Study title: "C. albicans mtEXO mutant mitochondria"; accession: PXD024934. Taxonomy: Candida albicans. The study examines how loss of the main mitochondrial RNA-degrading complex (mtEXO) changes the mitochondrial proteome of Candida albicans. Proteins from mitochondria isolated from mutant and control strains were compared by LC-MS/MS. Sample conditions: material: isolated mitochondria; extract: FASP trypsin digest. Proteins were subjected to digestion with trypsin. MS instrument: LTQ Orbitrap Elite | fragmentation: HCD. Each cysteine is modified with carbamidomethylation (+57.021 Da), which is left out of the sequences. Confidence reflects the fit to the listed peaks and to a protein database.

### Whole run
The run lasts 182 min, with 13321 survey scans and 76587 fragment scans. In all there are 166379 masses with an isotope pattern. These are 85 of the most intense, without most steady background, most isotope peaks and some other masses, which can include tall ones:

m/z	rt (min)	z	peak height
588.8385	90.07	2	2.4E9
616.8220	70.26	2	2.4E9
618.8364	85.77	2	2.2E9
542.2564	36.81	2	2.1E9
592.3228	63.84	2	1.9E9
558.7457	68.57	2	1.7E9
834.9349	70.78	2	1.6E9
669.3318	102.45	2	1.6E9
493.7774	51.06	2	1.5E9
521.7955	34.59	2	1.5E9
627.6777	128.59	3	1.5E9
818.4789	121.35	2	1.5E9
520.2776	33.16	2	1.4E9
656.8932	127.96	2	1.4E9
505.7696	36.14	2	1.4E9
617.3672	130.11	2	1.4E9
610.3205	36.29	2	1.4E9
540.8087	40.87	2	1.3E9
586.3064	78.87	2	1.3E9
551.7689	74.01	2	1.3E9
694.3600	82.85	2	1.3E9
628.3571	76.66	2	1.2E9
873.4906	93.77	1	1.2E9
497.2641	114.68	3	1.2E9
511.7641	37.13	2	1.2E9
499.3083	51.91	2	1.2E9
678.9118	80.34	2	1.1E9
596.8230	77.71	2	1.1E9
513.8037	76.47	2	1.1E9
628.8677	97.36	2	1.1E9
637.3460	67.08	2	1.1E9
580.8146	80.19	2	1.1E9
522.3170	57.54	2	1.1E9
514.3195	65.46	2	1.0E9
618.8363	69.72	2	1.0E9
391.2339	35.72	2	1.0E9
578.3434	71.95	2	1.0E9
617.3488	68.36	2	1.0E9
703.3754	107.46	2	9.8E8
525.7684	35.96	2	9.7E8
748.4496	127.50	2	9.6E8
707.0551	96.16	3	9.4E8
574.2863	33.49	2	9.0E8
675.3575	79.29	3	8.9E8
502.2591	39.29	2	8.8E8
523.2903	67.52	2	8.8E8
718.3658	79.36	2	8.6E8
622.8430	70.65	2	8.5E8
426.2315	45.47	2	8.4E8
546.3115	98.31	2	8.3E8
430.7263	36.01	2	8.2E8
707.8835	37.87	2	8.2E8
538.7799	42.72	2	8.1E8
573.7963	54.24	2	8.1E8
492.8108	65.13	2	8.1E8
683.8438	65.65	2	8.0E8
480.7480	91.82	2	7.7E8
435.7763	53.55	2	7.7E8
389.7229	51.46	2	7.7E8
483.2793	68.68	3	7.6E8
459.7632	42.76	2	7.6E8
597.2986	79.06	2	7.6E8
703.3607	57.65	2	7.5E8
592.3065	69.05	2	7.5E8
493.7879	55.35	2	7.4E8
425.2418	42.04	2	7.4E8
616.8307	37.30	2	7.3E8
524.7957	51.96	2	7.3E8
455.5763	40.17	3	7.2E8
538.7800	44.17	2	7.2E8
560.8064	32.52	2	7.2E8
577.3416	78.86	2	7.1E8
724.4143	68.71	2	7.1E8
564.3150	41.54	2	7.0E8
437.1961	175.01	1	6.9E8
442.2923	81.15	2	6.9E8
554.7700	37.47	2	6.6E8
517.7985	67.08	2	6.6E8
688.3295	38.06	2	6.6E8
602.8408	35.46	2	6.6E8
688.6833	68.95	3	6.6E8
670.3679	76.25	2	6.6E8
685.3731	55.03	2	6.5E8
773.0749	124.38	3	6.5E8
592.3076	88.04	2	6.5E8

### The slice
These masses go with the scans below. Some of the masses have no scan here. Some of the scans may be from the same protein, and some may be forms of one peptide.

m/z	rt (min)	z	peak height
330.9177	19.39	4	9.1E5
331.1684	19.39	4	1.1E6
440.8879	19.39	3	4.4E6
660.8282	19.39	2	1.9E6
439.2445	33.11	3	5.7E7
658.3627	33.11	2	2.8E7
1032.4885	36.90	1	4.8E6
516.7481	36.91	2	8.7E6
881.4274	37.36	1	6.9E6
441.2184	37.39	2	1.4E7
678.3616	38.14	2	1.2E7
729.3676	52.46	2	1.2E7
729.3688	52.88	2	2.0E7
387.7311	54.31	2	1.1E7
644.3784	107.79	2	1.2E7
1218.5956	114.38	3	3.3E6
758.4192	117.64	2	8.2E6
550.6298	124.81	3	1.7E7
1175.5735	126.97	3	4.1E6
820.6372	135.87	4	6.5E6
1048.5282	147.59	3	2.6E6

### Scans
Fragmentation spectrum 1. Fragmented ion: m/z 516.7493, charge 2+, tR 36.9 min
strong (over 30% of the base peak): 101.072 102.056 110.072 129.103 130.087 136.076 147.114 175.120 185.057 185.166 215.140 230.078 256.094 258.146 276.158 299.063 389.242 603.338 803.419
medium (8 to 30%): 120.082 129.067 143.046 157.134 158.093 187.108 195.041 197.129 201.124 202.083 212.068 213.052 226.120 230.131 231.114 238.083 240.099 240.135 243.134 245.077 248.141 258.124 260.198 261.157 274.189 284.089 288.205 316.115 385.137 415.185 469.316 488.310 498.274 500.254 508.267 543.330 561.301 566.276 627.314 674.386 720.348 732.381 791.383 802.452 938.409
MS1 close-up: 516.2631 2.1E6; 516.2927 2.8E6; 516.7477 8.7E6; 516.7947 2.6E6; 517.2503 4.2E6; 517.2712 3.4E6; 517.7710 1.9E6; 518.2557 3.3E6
Best candidate: DNAEDVIEK, 99%
Peak labels: y1-H2O 129.103; y1 147.114; b2 230.078; y1-NH3 130.087; y5 603.338; y2 276.158; y2-H2O 258.146; y3 389.242; y7 803.419; imm. E 102.056; b2-NH3 213.052; a2 202.083; y6 732.381; b2-H2O 212.068; y4 488.310; int(AED) 316.115; int(AEDV) 415.185; b3-NH3 284.089

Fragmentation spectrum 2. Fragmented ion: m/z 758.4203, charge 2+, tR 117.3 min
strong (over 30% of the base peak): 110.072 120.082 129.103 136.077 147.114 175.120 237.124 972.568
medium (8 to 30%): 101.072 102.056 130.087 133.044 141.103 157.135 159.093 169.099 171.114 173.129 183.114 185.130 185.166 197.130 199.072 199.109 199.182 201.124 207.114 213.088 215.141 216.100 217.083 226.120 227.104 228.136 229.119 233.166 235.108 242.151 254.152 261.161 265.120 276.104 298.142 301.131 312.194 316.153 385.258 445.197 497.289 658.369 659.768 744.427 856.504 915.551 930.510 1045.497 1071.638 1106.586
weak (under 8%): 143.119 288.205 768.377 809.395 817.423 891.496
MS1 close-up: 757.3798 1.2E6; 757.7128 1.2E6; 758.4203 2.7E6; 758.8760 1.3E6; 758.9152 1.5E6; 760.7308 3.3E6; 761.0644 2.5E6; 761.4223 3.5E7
Best candidate: DTVEVGPNGFIVLR, 90%
Peak labels: imm. F 120.082; y9 972.568; y1 175.120; b3-H2O 298.142; b2 217.083; y8 915.551; imm. E 102.056; y10 1071.638; b4 445.197; b3 316.153; b2-H2O 199.072; int(VGP) 254.152; y2 288.205

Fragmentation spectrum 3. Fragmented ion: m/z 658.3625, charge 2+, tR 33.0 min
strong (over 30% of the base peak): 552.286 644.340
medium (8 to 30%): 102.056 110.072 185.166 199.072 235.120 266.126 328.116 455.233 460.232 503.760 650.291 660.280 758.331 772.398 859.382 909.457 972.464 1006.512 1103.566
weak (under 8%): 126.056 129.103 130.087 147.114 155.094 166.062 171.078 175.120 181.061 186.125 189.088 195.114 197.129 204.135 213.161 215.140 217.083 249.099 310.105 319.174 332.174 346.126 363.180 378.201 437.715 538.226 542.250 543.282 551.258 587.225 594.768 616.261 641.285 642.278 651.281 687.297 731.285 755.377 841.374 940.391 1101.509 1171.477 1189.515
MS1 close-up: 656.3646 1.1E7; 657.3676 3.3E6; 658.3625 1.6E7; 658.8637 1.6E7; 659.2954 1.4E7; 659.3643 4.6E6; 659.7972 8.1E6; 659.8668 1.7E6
Best candidate: LVPPHQPVEGSR, 99%
Peak labels: y10^2 552.286; y6 644.340; y8^2 455.233; y9^2 503.760; imm. H 110.072; int(PH) 235.120; y9 1006.512; a2 185.166; y10 1103.566; y7 772.398; y8 909.457; imm. E 102.056; int(HQ) 266.126; int(PPHQ) 460.232; y3 319.174; b2 213.161; int(PHQ) 363.180; y1 175.120; y7-NH3 755.377; int(PP) 195.114; y10-H2O^2 543.282; int(PPH) 332.174; int(VP) 197.129

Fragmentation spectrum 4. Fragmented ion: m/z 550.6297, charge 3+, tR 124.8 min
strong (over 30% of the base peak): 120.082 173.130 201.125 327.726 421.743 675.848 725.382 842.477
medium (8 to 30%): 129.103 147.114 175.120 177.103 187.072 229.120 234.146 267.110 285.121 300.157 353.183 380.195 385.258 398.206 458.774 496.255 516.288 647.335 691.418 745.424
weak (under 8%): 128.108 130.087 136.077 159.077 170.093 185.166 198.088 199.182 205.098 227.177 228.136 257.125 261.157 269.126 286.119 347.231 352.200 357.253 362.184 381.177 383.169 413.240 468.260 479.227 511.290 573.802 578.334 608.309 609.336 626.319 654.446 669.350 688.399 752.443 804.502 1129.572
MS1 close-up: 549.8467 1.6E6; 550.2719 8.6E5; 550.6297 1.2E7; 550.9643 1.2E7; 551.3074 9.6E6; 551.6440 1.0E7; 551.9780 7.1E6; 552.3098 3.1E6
Best candidate: SLVGFDDFDLRPLR, 99%
Peak labels: a2 173.130; y11^2 675.848; y5^2 327.726; b2 201.125; imm. F 120.082; y12^2 725.382; y1 175.120; y7^2 458.774; y8^2 516.288; y3 385.258; int(GF-CO) 177.103; y10^2 647.335; int(DL) 229.120; y9^2 573.802; y5 654.446; int(GF) 205.098; y9-NH3 1129.572; y6-NH3 752.443

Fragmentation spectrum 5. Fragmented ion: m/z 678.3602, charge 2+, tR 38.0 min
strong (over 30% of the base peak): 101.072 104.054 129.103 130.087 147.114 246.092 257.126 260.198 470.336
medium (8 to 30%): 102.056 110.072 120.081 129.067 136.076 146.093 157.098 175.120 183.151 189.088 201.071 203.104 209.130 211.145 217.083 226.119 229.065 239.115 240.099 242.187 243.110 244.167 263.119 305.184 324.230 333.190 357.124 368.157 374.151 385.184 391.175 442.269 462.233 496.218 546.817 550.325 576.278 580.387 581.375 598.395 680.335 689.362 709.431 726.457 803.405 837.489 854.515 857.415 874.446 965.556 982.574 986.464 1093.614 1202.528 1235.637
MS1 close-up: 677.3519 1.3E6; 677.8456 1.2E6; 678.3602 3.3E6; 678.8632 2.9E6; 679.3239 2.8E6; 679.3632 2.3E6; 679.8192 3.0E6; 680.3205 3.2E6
Best candidate: MNQQQQQPLLK, 99%
Peak labels: y4 470.336; y1-H2O 129.103; imm. M 104.054; y1 147.114; y2 260.198; imm. Q 101.072; b2 246.092; y1-NH3 130.087; int(QQ) 257.126; b3 374.151; y7 854.515; int(PL) 211.145; b3-NH3 357.124; y6 726.457; y7-NH3 837.489; int(NQ) 243.110; y8-NH3 965.556; y8 982.574; b2-NH3 229.065; y6-NH3 709.431; int(PL-CO) 183.151; int(QQQ) 385.184; int(QP) 226.119; y9-NH3 1093.614; int(PLL) 324.230; y5 598.395; y2-H2O 242.187

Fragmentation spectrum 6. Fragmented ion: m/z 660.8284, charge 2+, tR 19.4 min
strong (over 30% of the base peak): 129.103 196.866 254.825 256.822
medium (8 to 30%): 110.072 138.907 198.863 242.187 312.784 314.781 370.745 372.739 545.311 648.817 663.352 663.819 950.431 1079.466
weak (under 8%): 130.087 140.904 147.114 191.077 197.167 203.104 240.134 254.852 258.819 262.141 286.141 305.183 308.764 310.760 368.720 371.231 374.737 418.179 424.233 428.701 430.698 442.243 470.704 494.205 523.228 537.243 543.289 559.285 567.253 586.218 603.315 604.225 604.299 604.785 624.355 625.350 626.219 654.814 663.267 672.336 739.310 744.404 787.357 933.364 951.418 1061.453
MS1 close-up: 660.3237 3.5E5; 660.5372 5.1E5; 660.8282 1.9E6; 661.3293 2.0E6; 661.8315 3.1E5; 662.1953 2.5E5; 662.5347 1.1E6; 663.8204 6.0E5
Best candidate: LKEYDETHGTK, 99%
Peak labels: y1-H2O 129.103; y9 1079.466; y8 950.431; b2 242.187; imm. H 110.072; b3 371.231; y9-H2O 1061.453; y4 442.243; y1-NH3 130.087; y1 147.114; y3 305.183; y5 543.289; y7 787.357; y6 672.336; b9^2 537.243; y4-H2O 424.233

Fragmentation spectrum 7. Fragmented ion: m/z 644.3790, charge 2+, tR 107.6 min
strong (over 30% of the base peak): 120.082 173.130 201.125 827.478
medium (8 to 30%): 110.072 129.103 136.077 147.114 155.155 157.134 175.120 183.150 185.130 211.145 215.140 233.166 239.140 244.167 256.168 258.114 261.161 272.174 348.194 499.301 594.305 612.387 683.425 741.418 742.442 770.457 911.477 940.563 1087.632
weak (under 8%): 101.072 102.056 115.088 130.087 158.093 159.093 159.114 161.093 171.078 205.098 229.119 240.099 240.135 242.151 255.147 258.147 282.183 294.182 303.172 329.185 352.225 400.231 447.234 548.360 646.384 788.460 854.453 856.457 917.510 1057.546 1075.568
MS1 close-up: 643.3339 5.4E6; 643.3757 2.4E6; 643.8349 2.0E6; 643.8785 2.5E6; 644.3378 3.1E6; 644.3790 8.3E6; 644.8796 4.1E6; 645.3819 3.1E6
Best candidate: SLFLGSALVQPR, 99%
Peak labels: imm. F 120.082; y8 827.478; b2 201.125; a2 173.130; y9 940.563; b3 348.194; int(LF-CO) 233.166; int(AL) 185.130; y1 175.120; y7 770.457; y2 272.174; int(AL-CO) 157.134; y6 683.425; y4 499.301; y5 612.387; int(LF) 261.161; y10 1087.632; y2-NH3 255.147; y3 400.231; int(LGSA) 329.185; int(LGS-H2O) 240.135; int(LGS) 258.147; y1-NH3 158.093; imm. Q 101.072

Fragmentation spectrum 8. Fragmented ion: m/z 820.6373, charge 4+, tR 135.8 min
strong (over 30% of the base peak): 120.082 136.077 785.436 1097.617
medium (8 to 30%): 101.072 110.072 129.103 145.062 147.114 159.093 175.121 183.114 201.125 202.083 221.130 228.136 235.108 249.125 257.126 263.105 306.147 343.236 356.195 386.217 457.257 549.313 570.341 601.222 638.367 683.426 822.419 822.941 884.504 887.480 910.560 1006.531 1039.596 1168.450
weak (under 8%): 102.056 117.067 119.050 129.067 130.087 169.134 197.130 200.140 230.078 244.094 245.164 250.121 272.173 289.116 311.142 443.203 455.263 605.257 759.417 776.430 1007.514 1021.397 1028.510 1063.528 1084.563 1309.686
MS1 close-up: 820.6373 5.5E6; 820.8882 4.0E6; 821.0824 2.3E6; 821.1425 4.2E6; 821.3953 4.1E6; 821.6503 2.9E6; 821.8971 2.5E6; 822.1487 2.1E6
Best candidate: no reliable match

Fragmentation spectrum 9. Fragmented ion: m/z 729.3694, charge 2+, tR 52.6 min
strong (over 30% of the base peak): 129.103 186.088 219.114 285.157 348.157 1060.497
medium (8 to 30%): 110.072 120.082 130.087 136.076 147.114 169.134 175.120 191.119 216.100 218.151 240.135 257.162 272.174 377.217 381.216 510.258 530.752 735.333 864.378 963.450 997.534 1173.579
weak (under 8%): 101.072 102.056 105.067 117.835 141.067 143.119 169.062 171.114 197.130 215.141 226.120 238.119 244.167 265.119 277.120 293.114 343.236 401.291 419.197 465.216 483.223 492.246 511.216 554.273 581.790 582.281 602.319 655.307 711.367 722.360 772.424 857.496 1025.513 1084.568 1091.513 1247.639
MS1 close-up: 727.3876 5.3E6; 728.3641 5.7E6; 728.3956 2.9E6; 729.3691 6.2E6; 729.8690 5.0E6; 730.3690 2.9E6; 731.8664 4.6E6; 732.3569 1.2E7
Best candidate: ANVLPVENEDTTR, 99%
Peak labels: b2 186.088; y9 1060.497; b3 285.157; b4-NH3 381.216; y1 175.120; y9^2 530.752; a3 257.162; y7 864.378; int(PV-CO) 169.134; y10 1173.579; y3 377.217; y8 963.450; y6 735.333; int(PV) 197.130; y4 492.246; b2-NH3 169.062; imm. E 102.056

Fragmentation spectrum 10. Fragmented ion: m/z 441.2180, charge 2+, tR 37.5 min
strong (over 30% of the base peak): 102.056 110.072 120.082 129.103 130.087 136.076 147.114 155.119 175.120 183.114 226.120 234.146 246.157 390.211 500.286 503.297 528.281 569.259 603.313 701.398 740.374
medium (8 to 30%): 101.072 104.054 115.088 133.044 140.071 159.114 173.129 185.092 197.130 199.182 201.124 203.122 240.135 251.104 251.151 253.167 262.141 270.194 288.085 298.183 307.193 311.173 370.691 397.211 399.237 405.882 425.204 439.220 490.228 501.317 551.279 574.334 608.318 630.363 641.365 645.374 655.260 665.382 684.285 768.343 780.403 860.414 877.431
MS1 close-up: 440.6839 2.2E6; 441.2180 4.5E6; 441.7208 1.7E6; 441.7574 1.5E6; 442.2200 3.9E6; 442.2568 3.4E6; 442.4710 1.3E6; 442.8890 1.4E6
Best candidate: ILDDYDK, 98%
Peak labels: imm. Y 136.076; y1-H2O 129.103; y1 147.114; y1-NH3 130.087; a2 199.182; y5 655.260; y2 262.141; y6 768.343; b4-H2O 439.220; y3 425.204

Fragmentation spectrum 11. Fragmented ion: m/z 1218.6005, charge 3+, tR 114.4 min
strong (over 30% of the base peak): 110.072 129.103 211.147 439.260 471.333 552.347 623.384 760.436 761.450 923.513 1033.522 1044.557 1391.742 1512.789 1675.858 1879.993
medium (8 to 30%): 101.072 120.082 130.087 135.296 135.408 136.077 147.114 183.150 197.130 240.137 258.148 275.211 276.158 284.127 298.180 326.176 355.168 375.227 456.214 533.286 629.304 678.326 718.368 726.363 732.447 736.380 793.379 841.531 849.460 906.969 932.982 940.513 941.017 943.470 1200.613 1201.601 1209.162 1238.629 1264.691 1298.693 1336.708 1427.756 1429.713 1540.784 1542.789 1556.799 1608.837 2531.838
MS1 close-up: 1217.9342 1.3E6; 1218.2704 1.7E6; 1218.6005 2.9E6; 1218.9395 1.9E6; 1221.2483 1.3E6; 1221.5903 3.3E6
Best candidate: KEFMTVIDTSSTDESTPLLEENDLDEQIPVKK as its M+2 isotope, 90%
Peak labels: y4 471.333; y1-H2O 129.103; y16 1879.993; b6 736.380; y13 1556.799; b2 258.148; b7 849.460; y1 147.114; y16^2 isotope 941.017; y2 275.211; b6-H2O 718.368; y7 841.531; imm. F 120.082; imm. Q 101.072; b2-H2O 240.137; y11 1298.693; y12 1427.756; y1-NH3 130.087; y16^2 940.513

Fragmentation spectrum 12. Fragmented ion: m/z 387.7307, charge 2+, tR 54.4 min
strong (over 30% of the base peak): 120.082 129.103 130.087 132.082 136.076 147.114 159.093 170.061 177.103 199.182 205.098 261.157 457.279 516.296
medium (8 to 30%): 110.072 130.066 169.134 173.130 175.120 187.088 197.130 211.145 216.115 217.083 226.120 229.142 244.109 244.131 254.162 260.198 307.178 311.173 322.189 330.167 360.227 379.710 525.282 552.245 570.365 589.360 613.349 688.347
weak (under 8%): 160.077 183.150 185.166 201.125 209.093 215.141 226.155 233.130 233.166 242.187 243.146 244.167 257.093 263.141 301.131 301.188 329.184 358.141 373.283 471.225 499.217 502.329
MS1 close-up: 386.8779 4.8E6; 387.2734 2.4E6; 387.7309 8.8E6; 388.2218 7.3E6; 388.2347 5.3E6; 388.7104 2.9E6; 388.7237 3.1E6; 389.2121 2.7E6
Best candidate: GFLPVNK, 99%
Peak labels: imm. F 120.082; a2 177.103; y4 457.279; y1 147.114; y2 261.157; y1-H2O 129.103; b2 205.098; y1-NH3 130.087; y5 570.365; int(PVN) 311.173; y3 360.227; y2-NH3 244.131; b2-H2O 187.088; y4^2 229.142; y2-H2O 243.146

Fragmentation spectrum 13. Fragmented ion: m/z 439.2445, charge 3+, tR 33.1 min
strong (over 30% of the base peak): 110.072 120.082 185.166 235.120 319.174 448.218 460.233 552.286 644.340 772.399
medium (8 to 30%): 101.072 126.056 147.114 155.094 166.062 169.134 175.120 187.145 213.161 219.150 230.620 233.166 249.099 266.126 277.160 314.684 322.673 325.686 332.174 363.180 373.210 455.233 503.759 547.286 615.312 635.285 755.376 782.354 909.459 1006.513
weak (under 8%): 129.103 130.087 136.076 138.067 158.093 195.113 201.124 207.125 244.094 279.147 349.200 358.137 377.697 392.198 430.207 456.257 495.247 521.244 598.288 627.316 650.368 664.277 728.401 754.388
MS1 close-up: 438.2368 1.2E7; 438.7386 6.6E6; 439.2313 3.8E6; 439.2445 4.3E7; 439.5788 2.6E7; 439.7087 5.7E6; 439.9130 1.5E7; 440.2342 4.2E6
Same neutral mass as scan 3, at another charge and at about the same time. The peaks in common include scan 3's y3, y6, y7, y8, y8^2, y9, y9^2 and y10^2.
Best candidate: LVPPHQPVEGSR, 99%
Peak labels: y6 644.340; a2 185.166; imm. H 110.072; y10^2 552.286; int(PH) 235.120; int(PPHQ) 460.233; y4 448.218; y3 319.174; y7 772.399; int(HQ) 266.126; y9^2 503.759; y8^2 455.233; y8 909.459; b2 213.161; int(PHQ) 363.180; y1 175.120; y5 547.286; y7-NH3 755.376; y9 1006.513; int(PPH) 332.174; imm. Q 101.072; y6^2 322.673; int(PP) 195.113; int(PH-CO) 207.125; y1-NH3 158.093; y9-NH3^2 495.247; y7-H2O^2 377.697; y4-H2O 430.207; y7-H2O 754.388; y6-NH3 627.316

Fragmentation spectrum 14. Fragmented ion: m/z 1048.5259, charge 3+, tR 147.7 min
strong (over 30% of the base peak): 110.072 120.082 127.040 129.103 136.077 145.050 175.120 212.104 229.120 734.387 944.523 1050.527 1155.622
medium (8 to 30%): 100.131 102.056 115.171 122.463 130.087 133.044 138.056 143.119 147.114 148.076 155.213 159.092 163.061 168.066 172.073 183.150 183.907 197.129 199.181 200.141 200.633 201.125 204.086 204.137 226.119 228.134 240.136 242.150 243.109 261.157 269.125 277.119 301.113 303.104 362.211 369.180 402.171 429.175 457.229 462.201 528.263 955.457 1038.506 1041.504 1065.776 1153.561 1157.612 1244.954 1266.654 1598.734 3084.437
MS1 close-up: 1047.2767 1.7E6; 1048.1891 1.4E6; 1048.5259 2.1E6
Best candidate: GNAAGNDIDLLDLYGENIQPNPLPAGFTNK as its M+2 isotope, 60%; GNAAGN[Deamidated]DIDLLDLYGENIQPNPLPAGFTNK as its M+1 isotope, 25%; GNAAGNDIDLLDLYGEN[Deamidated]IQPNPLPAGFTNK as its M+1 isotope, 5%
Peak labels (top candidate): y7 734.387; y11 1155.622; imm. Y 136.077; imm. F 120.082; y1-H2O 129.103; y9 944.523; b3 243.109; y1 147.114; b2 172.073; y12-NH3 1266.654; y21^2 1157.612; imm. E 102.056; y1-NH3 130.087; int(DIDL) 457.229; y2 261.157; int(PAG) 226.119; int(GEN) 301.113

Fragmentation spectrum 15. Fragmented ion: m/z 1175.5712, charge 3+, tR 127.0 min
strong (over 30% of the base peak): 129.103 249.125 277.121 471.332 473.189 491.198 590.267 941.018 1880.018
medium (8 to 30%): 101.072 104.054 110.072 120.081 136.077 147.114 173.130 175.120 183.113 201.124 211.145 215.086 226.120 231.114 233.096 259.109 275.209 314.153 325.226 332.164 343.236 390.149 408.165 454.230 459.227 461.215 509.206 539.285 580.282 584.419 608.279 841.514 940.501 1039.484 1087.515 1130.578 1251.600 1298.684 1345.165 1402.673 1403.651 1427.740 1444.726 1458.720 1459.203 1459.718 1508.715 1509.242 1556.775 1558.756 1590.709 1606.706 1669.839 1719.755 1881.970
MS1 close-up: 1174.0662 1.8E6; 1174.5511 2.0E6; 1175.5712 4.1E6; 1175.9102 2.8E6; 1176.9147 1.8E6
Best candidate: EFMTVIDTSSTDESTPLLEENDLDEQIPVKK as its M+1 isotope, 90%
Peak labels: y4 471.332; b2 277.121; b4-H2O 491.198; y1-H2O 129.103; int(DLDE) 473.189; a2 249.125; y16 1880.018; b5-H2O 590.267; imm. M 104.054; imm. F 120.081; y16^2 940.501; y1 147.114; y13 1556.775; int(TV) 201.124; int(MT-H2O) 215.086; y2 275.209; b5 608.279; int(TV-CO) 173.130; int(MTV-H2O) 314.153; int(PVK) 325.226; b2-H2O 259.109; y12 1427.740; int(PL) 211.145; int(MT) 233.096; b3 408.165; y5 584.419; a5 580.282; b4 509.206; b3-H2O 390.149; y14 1669.839; y28^2 1558.756; int(MTV) 332.164; imm. Q 101.072; y7 841.514; y26^2 1458.720; int(TV-H2O) 183.113; y11 1298.684

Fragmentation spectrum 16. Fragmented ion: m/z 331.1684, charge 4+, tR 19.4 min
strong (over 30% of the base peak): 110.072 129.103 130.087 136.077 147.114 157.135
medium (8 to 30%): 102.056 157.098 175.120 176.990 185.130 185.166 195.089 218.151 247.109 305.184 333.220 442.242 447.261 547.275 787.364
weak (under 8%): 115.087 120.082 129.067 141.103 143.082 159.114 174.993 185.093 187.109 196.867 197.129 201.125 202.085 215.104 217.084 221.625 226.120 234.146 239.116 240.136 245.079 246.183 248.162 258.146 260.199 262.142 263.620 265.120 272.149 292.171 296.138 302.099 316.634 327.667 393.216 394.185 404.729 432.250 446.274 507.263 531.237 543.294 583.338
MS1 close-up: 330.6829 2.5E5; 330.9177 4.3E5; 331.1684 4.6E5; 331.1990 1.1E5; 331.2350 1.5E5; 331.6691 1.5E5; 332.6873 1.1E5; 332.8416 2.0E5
Best candidate: LKEYDETHGTK as its M+1 isotope, 99%
Peak labels: y1 147.114; y1-H2O 129.103; imm. Y 136.077; y1-NH3 130.087; imm. H 110.072; y3 305.184; imm. E 102.056; int(HG) 195.089; y4 442.242; y7 787.364; y5 543.294; int(KE-H2O) 240.136; int(KE) 258.146; y4^2 221.625; y5^2 272.149; int(THG) 296.138; y6-H2O^2 327.667; int(DE-CO) 217.084; y2 248.162; int(DE) 245.079; int(TH) 239.116; y7^2 394.185; y9-H2O^2 531.237

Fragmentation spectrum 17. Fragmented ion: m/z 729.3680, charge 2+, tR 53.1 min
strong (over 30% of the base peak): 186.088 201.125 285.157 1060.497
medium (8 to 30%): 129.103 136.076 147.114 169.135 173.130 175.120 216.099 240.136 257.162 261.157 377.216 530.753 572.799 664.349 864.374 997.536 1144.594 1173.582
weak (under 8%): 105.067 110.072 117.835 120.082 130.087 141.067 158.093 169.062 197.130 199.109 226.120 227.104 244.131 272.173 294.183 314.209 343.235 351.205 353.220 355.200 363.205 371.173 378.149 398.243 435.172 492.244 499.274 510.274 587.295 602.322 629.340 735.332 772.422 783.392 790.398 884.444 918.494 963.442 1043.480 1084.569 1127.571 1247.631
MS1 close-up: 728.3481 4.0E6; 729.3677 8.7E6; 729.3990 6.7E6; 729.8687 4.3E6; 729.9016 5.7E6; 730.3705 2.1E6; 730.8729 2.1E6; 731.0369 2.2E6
The same precursor as scan 9. Recurring here: that scan's y3, y4, y6, y7, y8, y9, y9^2 and y10.
Best candidate: ANVLPVENEDTTR, 99%
Peak labels: b2 186.088; y9 1060.497; b3 285.157; y9^2 530.753; a3 257.162; y7 864.374; int(PV-CO) 169.135; y10 1173.582; y3 377.216; y1 175.120; y8 963.442; y6 735.332; b2-NH3 169.062; int(PV) 197.130; y4 492.244; b4 398.243; y9-NH3 1043.480; y10^2 587.295; a2 158.093
Apparently also in the isolation window: SLLPEKGEELTNK (2+), giving y1 147.114; b2 201.125; y2 261.157; b3 314.209; y7 790.398; y8 918.494; y10 1144.594

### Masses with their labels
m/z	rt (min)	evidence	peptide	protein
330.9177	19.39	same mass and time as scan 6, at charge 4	LKEYDETHGTK	SMF3
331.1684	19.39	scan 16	LKEYDETHGTK as its M+1 isotope	SMF3
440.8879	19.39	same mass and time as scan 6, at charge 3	LKEYDETHGTK	SMF3
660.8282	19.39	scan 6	LKEYDETHGTK	SMF3
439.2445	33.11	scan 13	LVPPHQPVEGSR	SMF3
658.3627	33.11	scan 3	LVPPHQPVEGSR	SMF3
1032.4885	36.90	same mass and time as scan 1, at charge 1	DNAEDVIEK	FET33
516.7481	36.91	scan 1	DNAEDVIEK	FET33
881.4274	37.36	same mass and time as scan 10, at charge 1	ILDDYDK	FET33
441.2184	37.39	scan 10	ILDDYDK	FET33
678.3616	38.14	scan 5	MNQQQQQPLLK	SMF3
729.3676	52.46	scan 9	ANVLPVENEDTTR	SMF3
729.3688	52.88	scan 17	ANVLPVENEDTTR	SMF3
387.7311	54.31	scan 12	GFLPVNK	SMF3
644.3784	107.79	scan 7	SLFLGSALVQPR	SMF3
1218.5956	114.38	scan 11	KEFMTVIDTSSTDESTPLLEENDLDEQIPVKK as its M+2 isotope	SMF3
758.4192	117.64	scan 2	DTVEVGPNGFIVLR	FET33
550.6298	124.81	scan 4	SLVGFDDFDLRPLR	FET33
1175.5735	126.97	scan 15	EFMTVIDTSSTDESTPLLEENDLDEQIPVKK as its M+1 isotope	SMF3
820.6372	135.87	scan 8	unknown	-
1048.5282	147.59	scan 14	GNAAGNDIDLLDLYGENIQPNPLPAGFTNK as its M+2 isotope (uncertain)	FET33

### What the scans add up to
- Scans 1, 2, 4, 10 and 14: 5 peptides of Oxidoreductase (FET33, Q5A503). These scans cover residues 326-339, 472-485, 543-572, 602-610 and 614-620 of its 620 residues.
- Scans 3, 5, 6, 7, 9, 11, 12, 13, 15, 16 and 17: 8 peptides of Divalent metal ion transporter (SMF3, Q5ACZ8). These scans cover residues 1-11, 195-201, 225-272 and 446-477 of its 514 residues.